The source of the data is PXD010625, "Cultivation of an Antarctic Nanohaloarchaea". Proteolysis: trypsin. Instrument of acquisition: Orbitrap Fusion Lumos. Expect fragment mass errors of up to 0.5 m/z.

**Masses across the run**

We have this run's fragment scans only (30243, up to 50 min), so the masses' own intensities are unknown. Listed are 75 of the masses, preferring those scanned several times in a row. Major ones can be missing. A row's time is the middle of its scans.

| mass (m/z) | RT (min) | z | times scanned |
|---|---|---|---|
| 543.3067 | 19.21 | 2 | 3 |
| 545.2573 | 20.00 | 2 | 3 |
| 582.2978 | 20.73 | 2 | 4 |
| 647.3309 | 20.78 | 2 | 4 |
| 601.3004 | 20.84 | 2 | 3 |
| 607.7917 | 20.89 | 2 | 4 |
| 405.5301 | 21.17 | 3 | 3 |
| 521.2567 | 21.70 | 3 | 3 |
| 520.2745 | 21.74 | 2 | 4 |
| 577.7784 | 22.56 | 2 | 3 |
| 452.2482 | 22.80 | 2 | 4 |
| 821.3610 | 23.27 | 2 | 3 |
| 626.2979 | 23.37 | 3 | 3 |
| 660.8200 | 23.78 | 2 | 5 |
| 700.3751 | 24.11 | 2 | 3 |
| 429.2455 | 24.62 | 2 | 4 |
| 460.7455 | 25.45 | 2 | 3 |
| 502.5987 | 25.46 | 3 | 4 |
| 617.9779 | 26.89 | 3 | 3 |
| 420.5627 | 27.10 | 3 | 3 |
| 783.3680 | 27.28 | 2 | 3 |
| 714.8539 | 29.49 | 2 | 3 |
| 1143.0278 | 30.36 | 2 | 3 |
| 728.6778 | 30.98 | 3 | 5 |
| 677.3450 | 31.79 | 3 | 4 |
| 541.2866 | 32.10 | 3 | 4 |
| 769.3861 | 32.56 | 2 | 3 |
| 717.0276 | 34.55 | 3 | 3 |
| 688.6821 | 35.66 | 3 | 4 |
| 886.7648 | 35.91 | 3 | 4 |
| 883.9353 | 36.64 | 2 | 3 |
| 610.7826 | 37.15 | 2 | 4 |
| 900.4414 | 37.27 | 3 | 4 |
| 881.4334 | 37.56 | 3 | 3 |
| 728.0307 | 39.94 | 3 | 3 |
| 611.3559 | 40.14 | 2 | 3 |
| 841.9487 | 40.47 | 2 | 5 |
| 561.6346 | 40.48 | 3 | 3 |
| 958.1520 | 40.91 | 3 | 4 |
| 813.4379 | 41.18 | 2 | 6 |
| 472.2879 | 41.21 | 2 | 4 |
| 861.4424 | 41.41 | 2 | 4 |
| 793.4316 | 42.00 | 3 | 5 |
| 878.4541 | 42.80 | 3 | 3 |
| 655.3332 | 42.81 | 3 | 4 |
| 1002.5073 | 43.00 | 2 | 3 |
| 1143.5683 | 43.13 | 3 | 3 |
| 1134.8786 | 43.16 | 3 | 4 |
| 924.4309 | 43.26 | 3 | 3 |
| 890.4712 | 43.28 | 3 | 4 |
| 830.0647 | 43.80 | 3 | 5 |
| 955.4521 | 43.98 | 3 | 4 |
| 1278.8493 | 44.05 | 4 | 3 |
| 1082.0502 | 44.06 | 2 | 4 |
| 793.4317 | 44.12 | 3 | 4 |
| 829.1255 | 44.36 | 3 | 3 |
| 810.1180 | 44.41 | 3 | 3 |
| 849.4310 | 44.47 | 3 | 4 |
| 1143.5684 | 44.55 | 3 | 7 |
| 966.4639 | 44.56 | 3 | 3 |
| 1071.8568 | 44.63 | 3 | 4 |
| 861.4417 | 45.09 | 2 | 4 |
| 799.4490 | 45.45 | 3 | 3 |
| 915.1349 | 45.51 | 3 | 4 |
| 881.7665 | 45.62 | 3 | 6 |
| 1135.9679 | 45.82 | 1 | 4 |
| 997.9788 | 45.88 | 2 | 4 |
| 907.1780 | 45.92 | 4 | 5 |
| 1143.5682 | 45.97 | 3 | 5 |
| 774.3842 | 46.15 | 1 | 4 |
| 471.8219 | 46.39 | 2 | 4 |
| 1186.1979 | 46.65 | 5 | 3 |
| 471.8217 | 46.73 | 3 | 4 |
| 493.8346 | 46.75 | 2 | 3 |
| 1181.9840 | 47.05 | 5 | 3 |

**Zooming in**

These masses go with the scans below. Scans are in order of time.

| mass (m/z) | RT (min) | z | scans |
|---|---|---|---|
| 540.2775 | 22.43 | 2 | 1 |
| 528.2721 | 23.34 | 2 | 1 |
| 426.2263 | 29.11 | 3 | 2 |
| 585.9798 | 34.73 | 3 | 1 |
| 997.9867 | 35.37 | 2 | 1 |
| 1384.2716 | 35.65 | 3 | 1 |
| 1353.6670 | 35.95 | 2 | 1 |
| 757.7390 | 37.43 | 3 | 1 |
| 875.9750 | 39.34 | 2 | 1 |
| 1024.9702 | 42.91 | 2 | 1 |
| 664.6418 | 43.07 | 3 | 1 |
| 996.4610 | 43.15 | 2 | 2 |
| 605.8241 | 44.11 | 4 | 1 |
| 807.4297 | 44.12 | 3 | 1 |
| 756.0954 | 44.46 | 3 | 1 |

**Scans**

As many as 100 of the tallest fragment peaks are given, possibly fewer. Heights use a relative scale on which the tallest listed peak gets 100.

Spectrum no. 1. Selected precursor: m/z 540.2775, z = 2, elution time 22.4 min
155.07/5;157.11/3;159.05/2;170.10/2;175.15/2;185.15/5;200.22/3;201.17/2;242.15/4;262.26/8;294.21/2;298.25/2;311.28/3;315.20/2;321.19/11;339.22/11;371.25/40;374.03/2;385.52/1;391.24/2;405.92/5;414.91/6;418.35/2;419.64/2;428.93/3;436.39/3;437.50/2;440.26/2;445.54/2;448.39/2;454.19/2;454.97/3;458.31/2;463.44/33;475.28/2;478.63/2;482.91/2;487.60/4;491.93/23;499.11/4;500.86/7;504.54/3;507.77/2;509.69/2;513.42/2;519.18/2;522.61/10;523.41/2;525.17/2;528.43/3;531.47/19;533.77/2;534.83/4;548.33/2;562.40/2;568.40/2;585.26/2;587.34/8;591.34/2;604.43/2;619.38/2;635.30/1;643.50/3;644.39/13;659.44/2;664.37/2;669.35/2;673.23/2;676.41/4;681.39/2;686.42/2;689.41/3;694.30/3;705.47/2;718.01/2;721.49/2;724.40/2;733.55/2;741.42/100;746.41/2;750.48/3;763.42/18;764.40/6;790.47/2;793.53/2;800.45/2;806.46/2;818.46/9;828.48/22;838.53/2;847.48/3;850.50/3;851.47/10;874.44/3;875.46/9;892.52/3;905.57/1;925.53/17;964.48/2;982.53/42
Sequences that fit: {"PGPSPGPVESR": "firm"}
Peak assignments:
155.07  b2
262.26  y2
294.21  y5^2+
311.28  a4
321.19  b4-H2O
339.22  b4
371.25  y7^2+
436.39  b5
463.44  y9^2+
491.93  y10^2+
531.47  parent-H2O^2+
587.34  y5
644.39  y6
689.41  b8
724.40  y7-NH3
741.42  y7
818.46  b9
828.48  y8
925.53  y9
982.53  y10

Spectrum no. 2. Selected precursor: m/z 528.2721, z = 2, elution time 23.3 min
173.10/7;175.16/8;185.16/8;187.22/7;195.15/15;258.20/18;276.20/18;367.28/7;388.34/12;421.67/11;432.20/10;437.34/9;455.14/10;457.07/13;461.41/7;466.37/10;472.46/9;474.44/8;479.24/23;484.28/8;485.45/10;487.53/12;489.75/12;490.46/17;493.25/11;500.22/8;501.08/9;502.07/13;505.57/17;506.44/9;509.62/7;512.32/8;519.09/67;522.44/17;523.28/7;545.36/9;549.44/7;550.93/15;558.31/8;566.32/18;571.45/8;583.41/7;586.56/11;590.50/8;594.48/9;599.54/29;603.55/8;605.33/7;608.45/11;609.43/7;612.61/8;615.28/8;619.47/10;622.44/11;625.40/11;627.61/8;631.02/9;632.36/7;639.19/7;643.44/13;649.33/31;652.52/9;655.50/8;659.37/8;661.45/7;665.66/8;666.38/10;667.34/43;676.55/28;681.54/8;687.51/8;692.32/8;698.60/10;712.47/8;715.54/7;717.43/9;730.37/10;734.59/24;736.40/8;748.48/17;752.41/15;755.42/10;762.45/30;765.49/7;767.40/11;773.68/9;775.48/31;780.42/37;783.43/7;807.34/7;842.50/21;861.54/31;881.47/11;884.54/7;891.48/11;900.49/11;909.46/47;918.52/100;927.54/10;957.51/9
Sequences that fit: {"HGLEETIEK": "firm"}
Peak assignments:
195.15  b2
258.20  y2-H2O
276.20  y2
437.34  b4
490.46  y4
519.09  parent-H2O^2+
566.32  b5
619.47  y5
649.33  b6-H2O
667.34  b6
730.37  y6-H2O
748.48  y6
762.45  b7-H2O
780.42  b7
861.54  y7
891.48  b8-H2O
900.49  y8-H2O
909.46  b8
918.52  y8

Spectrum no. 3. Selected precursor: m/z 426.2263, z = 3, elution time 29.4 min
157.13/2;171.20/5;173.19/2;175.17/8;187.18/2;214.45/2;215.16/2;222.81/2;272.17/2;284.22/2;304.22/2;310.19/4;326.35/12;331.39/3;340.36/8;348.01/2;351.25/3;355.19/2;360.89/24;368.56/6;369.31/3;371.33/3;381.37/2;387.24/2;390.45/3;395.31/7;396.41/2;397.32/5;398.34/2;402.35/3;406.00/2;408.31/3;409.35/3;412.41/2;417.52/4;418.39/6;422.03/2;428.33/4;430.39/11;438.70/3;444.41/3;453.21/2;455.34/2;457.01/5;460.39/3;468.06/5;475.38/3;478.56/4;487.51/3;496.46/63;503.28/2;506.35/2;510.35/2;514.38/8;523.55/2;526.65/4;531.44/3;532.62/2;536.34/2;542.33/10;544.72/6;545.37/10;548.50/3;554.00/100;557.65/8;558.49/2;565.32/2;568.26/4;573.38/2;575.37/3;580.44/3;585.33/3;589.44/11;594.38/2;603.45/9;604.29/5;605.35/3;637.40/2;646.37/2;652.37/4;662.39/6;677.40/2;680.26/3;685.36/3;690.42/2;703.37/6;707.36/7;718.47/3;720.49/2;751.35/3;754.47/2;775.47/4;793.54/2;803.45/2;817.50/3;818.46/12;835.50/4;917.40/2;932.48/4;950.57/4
Sequences that fit: {"AVDGVDFEIRR": "firm"}
Peak assignments:
171.20  b2
175.17  y1
360.89  y5^2+
444.41  y3
496.46  y8^2+
554.00  y9^2+
603.45  y10^2+
720.49  y5
818.46  y6-NH3
835.50  y6

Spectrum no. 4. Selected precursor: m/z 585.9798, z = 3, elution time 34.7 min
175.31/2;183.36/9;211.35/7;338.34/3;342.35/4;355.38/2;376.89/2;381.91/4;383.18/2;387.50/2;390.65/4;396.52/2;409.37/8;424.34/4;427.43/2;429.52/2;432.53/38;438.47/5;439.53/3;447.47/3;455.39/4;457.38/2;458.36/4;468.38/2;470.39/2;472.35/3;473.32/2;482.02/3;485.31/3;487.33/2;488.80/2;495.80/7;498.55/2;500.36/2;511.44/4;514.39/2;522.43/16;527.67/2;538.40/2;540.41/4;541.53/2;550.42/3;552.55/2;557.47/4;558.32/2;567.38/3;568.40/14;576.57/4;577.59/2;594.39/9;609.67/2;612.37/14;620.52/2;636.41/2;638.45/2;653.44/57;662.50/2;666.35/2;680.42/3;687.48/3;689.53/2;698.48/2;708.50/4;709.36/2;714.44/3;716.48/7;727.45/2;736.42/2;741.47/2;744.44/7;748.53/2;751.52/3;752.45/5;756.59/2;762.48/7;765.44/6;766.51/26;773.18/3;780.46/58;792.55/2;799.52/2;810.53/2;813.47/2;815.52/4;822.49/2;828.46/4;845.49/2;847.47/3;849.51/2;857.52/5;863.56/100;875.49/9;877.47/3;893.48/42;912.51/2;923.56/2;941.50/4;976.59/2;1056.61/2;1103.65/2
Sequences that fit: {"GQTHSTPAIPIMLAYR": "firm"}
Peak assignments:
338.34  y2
409.37  y3
424.34  b4
432.53  y7^2+
495.80  b10^2+
511.44  b5
522.43  y4
594.39  b6-H2O
612.37  b6
653.44  y5
762.48  b8-H2O
766.51  y6
780.46  b8
863.56  y7
875.49  b9-H2O
893.48  b9
1103.65  b11

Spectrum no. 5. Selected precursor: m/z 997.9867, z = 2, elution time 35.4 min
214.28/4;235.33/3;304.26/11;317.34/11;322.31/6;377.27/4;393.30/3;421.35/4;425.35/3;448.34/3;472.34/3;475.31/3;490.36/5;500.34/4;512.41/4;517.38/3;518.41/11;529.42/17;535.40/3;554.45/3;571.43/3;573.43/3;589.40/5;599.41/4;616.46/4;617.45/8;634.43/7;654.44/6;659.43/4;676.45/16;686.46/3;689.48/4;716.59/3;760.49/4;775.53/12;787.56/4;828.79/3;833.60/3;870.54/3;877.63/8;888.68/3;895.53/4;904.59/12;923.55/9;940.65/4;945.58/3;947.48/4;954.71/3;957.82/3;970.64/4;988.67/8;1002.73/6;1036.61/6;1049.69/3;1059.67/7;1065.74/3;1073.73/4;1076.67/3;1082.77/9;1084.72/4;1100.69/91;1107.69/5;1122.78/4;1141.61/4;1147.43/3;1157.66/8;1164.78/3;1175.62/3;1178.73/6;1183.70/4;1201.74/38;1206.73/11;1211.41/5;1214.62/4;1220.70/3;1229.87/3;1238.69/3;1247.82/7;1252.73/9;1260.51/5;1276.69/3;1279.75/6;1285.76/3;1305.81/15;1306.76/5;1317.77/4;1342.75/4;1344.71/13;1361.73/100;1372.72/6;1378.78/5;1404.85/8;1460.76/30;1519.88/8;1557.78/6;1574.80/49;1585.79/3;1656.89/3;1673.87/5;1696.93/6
Sequences that fit: {"GTYVNVC(cam)TPVEVFPDAAR": "firm"}
Peak assignments:
304.26  b3-H2O
317.34  y3
322.31  b3
393.30  a4
421.35  b4
512.41  y5-NH3
517.38  b5-H2O
518.41  b5-NH3
529.42  y5
535.40  b5
616.46  b6-H2O
617.45  b6-NH3
634.43  b6
659.43  y6-NH3
676.45  y6
775.53  y7
877.63  b8-H2O
895.53  b8
904.59  y8
1082.77  y10-H2O
1100.69  y10
1183.70  y11-H2O
1201.74  y11
1220.70  b11
1344.71  y12-NH3
1361.73  y12
1460.76  y13
1574.80  y14
1656.89  y15-NH3
1673.87  y15

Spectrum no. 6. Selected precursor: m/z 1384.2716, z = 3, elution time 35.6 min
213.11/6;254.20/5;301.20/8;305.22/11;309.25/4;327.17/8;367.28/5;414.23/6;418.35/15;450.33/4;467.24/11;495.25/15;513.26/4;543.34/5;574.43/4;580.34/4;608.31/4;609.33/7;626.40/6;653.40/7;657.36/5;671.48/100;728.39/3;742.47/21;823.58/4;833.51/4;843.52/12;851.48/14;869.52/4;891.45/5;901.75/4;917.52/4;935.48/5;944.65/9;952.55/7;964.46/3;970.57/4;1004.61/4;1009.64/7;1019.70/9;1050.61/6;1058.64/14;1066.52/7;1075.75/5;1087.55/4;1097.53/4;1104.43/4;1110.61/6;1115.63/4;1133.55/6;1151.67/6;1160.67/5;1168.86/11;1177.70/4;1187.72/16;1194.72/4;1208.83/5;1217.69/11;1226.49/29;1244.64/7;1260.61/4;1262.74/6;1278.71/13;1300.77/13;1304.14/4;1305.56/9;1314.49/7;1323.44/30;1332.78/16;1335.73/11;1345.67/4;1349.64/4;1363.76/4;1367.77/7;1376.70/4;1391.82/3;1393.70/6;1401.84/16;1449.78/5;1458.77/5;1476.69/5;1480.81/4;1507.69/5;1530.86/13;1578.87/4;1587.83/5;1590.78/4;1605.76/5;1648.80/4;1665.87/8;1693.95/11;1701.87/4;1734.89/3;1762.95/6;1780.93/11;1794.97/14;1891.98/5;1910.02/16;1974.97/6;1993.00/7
Sequences that fit: unassigned

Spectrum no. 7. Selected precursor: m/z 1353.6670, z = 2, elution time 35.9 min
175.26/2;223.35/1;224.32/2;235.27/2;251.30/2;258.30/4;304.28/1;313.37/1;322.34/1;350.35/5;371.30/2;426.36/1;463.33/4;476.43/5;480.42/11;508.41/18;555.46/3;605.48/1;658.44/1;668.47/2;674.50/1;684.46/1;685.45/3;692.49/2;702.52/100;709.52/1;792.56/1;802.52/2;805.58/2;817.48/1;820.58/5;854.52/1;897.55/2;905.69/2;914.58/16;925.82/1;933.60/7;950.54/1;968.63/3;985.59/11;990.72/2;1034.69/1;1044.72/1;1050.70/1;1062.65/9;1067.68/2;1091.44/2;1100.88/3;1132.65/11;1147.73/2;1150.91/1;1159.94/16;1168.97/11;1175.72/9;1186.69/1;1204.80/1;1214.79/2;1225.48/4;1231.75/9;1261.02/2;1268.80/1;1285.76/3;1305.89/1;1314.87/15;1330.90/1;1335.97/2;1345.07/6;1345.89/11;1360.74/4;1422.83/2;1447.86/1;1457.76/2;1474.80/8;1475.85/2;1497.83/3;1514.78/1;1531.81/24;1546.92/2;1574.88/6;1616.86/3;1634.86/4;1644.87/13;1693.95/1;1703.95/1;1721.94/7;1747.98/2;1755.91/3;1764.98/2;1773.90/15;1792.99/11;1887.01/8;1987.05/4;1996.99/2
Sequences that fit: {"WAIHPSQIEIGNEVFAPDPETAER": "firm"}
Peak assignments:
175.26  y1
258.30  b2
304.28  y2
371.30  b3
476.43  y4
480.42  a4
508.41  b4
685.45  y6-NH3
692.49  b6
702.52  y6
817.48  y7
820.58  b7
905.69  a8
914.58  y8
933.60  b8
968.63  y9-NH3
985.59  y9
1062.65  b9
1132.65  y10
1159.94  y21-H2O^2+
1168.97  y21^2+
1175.72  b10
1214.79  b11-H2O
1225.48  y22^2+
1231.75  y11
1261.02  y23^2+
1360.74  y12
1474.80  y13
1475.85  b13
1531.81  y14
1574.88  b14
1644.87  y15
1721.94  b15
1755.91  y16-H2O
1773.90  y16
1792.99  b16
1887.01  y17
1987.05  b18-H2O
1996.99  y18-H2O

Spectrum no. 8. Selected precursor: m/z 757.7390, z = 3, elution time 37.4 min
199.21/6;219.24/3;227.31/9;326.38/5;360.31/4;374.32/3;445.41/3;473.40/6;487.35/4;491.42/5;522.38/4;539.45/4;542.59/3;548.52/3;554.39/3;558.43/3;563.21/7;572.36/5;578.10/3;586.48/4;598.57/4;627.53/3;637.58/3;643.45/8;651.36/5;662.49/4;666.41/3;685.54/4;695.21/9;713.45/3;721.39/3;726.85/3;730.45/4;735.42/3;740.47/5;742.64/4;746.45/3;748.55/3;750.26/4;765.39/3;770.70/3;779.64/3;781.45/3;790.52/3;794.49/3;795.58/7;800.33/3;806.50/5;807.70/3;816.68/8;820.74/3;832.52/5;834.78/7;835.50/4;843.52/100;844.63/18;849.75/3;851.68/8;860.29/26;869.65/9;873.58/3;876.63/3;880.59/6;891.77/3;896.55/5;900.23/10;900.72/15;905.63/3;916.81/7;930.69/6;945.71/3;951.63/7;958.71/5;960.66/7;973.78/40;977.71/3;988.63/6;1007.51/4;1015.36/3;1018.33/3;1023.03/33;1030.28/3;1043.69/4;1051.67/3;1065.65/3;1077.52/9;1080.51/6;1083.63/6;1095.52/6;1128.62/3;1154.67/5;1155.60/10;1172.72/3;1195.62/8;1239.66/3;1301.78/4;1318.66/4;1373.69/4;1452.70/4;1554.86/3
Sequences that fit: {"LLVFLPPERTEAVAEDWASK": "firm"}
Peak assignments:
199.21  a2
227.31  b2
326.38  b3
473.40  b4
586.48  b5
735.42  y6
746.45  y13^2+
806.50  y7
843.52  y15^2+
900.23  y16^2+
973.78  y17^2+
1023.03  y18^2+
1065.65  b9

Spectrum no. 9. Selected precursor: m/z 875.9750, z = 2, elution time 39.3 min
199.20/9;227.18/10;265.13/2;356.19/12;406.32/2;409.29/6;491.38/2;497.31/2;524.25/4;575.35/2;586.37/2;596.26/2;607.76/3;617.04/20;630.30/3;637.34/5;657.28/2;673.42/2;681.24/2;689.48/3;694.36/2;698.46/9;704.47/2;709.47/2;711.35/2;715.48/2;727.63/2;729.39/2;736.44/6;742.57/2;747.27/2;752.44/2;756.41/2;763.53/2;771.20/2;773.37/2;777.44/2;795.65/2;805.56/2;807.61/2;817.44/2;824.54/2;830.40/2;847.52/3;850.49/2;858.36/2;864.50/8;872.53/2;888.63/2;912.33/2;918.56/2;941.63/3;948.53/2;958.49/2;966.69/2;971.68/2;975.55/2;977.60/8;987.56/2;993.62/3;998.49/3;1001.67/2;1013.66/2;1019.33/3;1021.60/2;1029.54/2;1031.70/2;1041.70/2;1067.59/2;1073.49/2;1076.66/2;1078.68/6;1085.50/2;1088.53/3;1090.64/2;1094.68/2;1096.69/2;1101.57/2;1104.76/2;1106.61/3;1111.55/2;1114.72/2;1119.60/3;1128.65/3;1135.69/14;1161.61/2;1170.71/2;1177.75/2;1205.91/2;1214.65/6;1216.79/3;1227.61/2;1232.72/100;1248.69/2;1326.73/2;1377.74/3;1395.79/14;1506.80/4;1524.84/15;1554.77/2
Sequences that fit: {"LIEYPGTLQVLDFSR": "firm"}
Peak assignments:
199.20  a2
227.18  b2
356.19  b3
409.29  y3
491.38  a4
524.25  y4
617.04  y11^2+
637.34  y5
698.46  y12^2+
736.44  y6
756.41  b7-H2O
847.52  y7-NH3
864.50  y7
977.60  y8
987.56  a9
998.49  b9-NH3
1078.68  y9
1114.72  b10
1135.69  y10
1214.65  y11-H2O
1227.61  b11
1232.72  y11
1377.74  y12-H2O
1395.79  y12
1506.80  y13-H2O
1524.84  y13

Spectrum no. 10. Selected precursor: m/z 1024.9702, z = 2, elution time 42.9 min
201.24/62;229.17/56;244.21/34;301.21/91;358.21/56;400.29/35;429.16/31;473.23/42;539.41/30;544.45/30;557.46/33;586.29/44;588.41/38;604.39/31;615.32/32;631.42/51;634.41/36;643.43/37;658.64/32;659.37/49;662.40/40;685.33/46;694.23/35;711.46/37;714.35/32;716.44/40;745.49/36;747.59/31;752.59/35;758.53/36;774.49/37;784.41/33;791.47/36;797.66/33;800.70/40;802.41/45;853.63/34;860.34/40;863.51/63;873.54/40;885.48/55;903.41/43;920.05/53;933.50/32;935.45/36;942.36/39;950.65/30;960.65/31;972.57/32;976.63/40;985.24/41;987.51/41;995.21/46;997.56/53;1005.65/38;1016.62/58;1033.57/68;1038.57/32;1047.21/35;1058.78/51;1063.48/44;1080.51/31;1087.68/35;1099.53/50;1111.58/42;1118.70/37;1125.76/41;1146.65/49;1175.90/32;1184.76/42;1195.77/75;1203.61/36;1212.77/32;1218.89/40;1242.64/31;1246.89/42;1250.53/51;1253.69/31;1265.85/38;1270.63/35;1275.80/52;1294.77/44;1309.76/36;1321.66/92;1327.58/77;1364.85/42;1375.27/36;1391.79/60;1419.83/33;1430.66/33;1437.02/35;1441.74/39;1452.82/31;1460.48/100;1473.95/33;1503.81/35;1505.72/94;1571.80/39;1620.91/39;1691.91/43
Sequences that fit: {"DLEWDDELLEEFDVPK(cam)": "speculative", "DLEWDDELLEEFD(cam)VPK": "speculative"}
Peak assignments (best match):
201.24  a2
229.17  b2
301.21  y2
358.21  b3
400.29  y3
659.37  b5
662.40  y5
791.47  y6
903.41  b7
1033.57  y8
1146.65  y9
1275.80  y10
1505.72  y12
1691.91  y13

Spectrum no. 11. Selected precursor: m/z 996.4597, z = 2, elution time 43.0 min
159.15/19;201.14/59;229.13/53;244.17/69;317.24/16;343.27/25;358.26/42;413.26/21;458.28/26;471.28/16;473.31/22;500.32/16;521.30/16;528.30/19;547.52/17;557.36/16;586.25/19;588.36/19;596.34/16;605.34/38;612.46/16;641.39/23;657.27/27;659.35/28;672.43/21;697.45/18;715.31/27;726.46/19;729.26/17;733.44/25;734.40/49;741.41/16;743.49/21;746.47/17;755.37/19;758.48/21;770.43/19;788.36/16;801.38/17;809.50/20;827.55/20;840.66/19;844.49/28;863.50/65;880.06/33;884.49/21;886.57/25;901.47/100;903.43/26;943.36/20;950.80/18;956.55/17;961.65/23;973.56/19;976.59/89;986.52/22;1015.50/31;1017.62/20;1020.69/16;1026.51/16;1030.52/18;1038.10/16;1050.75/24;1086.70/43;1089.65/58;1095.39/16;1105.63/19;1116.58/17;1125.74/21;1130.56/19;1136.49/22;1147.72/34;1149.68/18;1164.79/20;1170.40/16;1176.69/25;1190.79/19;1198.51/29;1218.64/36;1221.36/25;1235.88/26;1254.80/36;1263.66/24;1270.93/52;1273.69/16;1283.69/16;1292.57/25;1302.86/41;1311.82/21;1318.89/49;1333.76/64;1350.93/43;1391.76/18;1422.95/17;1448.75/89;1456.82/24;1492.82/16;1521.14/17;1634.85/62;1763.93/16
Sequences that fit: {"DLEWDDELLEEFDVPK": "firm"}
Peak assignments:
159.15  immonium W
201.14  a2
229.13  b2
244.17  y2
343.27  y3
358.26  b3
458.28  y4
588.36  y5-NH3
605.34  y5
641.39  b5-H2O
659.35  b5
734.40  y6
863.50  y7
903.43  b7
976.59  y8
1089.65  y9
1218.64  y10
1333.76  y11
1448.75  y12
1634.85  y13
1763.93  y14

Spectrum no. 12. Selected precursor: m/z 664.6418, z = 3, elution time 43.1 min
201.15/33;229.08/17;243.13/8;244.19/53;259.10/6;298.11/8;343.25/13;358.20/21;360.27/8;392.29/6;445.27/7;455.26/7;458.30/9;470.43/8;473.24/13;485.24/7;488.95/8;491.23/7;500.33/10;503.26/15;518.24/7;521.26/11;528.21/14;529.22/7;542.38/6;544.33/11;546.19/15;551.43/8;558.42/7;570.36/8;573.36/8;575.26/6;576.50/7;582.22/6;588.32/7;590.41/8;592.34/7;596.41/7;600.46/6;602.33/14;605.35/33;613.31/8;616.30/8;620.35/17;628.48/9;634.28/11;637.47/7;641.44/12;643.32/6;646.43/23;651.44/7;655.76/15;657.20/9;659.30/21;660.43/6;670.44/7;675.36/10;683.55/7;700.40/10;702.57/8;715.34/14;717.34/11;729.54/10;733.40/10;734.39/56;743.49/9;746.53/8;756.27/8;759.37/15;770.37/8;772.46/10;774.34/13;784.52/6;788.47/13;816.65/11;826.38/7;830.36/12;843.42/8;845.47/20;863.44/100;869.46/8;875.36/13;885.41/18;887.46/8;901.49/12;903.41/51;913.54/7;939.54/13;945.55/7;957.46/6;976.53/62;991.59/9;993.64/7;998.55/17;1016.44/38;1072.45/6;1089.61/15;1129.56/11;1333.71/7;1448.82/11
The same neutral mass as scan 11, at another charge and at about the same time. Recurring here: that scan's y4, y5, y6, y7, y8, y9, y11 and y12.
Sequences that fit: {"DLEWDDELLEEFDVPK": "firm"}
Peak assignments:
201.15  a2
229.08  b2
244.19  y2
343.25  y3
358.20  b3
458.30  y4
488.95  y8^2+
544.33  b4
588.32  y5-NH3
605.35  y5
659.30  b5
660.43  b5 isotope
717.34  y6-NH3
734.39  y6
756.27  b6-H2O
774.34  b6
845.47  y7-H2O
863.44  y7
875.36  a7 or b14^2+
885.41  b7-H2O
903.41  b7
976.53  y8
1016.44  b8
1089.61  y9
1129.56  b9
1333.71  y11
1448.82  y12

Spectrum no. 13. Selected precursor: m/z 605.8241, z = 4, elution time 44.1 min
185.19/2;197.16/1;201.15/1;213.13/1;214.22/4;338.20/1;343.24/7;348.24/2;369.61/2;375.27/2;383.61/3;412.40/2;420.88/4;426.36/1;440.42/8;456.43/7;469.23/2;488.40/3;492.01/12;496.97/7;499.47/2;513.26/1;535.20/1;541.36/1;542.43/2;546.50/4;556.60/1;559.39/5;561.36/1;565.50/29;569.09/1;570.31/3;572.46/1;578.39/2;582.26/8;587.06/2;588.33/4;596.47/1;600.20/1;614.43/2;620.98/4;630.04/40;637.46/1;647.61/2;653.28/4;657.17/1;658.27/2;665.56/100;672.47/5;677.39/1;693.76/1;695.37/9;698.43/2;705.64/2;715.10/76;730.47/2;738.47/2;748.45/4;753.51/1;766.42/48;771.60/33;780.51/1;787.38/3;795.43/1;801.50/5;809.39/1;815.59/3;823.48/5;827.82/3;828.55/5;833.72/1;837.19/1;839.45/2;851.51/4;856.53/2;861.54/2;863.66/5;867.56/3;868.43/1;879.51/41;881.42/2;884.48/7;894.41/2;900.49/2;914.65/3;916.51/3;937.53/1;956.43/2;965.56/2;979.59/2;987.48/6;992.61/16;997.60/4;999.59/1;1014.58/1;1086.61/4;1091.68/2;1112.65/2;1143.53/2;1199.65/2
Sequences that fit: {"EHAMLIALLVAEFAAPERDAPR": "firm"}
Peak assignments:
343.24  y3
440.42  b8^2+
456.43  y8^2+
469.23  b4
492.01  y9^2+
496.97  b9^2+
565.50  y10^2+
582.26  b5
630.04  y11^2+
665.56  y12^2+
695.37  b6
715.10  y13^2+
748.45  b7-H2O
766.42  b7
771.60  y14^2+
823.48  y7-NH3
851.51  a8
861.54  b8-H2O
863.66  y16^2+
879.51  b8
965.56  y9-NH3
992.61  b9

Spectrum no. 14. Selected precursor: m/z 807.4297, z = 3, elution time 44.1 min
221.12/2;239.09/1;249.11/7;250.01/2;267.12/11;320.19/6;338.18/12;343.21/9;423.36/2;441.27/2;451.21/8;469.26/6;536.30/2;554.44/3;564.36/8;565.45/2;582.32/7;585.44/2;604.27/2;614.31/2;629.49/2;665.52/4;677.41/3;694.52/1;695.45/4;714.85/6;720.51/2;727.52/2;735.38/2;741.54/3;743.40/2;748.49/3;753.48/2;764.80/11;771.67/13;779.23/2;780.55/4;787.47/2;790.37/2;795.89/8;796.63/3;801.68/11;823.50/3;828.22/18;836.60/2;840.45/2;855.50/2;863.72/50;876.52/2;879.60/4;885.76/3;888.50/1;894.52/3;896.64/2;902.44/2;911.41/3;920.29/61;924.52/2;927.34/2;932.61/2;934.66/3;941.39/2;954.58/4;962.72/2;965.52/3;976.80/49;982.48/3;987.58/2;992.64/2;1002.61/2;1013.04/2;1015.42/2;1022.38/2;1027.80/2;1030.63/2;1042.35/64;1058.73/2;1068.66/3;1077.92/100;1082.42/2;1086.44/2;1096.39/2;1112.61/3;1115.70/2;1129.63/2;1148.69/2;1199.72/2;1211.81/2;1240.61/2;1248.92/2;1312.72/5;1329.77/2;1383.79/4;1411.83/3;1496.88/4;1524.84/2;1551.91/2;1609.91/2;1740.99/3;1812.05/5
Same neutral mass as scan 13, at another charge and at about the same time. Shared peaks include that scan's b6, b8, b9, y3, y12^2+, y13^2+, y14^2+ and y16^2+.
Sequences that fit: {"EHAMLIALLVAEFAAPERDAPR": "firm"}
Peak assignments:
249.11  b2-H2O
267.12  b2
320.19  b3-H2O
338.18  b3
343.21  y3
451.21  b4-H2O
469.26  b4
564.36  b5-H2O
582.32  b5
614.31  y5
665.52  y12^2+
677.41  b6-H2O
695.45  b6
714.85  y13^2+
743.40  y6
748.49  b7-H2O
764.80  y21^3+
771.67  y14^2+
801.68  parent-H2O^3+
823.50  y7-NH3
828.22  y15^2+
840.45  y7
863.72  y16^2+
879.60  b8
894.52  y8-NH3
911.41  y8
920.29  y17^2+
965.52  y9-NH3
976.80  y18^2+
982.48  y9
992.64  b9
1042.35  y19^2+
1068.66  y20-H2O^2+
1077.92  y20^2+
1112.61  y10-NH3
1129.63  y10
1240.61  y11-H2O

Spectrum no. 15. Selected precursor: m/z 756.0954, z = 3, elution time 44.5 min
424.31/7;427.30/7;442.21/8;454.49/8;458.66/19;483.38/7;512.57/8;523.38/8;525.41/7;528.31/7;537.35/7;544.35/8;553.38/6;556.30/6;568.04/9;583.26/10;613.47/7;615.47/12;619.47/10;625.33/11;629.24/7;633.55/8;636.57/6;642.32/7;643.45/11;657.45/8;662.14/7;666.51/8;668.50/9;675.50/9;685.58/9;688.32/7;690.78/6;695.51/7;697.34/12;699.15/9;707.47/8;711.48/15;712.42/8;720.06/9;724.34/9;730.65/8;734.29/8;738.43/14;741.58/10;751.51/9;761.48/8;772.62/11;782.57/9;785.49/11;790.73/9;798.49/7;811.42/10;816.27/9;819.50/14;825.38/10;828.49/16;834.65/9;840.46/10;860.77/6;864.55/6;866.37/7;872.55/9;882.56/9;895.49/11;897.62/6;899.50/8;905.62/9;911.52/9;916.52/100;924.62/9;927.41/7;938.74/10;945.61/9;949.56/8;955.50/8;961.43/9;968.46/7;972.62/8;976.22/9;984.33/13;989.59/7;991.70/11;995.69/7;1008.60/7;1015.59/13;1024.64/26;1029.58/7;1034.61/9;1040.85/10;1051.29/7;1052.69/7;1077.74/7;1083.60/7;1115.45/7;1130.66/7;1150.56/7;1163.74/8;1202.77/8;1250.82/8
Sequences that fit: {"LAGTLVC(cam)LPVLNVPGFLAQQR": "good"}
Peak assignments:
537.35  b6-H2O
615.47  y5
720.06  y13^2+
819.50  y7
828.49  b8
899.50  y8-NH3
916.52  y8
1015.59  y9
1024.64  b10

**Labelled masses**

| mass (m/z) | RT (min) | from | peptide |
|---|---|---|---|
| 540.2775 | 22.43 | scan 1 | PGPSPGPVESR |
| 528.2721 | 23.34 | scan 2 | HGLEETIEK |
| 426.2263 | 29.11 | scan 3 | AVDGVDFEIRR |
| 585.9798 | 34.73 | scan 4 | GQTHSTPAIPIMLAYR |
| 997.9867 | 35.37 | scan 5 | GTYVNVC(cam)TPVEVFPDAAR |
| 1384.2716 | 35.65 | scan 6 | unassigned |
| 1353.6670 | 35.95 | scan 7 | WAIHPSQIEIGNEVFAPDPETAER |
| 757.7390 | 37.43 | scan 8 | LLVFLPPERTEAVAEDWASK |
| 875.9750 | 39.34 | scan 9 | LIEYPGTLQVLDFSR |
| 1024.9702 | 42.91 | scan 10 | DLEWDDELLEEFDVPK(cam) (only a guess) |
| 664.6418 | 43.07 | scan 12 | DLEWDDELLEEFDVPK |
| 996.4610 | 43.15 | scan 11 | DLEWDDELLEEFDVPK |
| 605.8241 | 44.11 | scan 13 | EHAMLIALLVAEFAAPERDAPR |
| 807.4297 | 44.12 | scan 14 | EHAMLIALLVAEFAAPERDAPR |
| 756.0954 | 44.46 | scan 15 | LAGTLVC(cam)LPVLNVPGFLAQQR |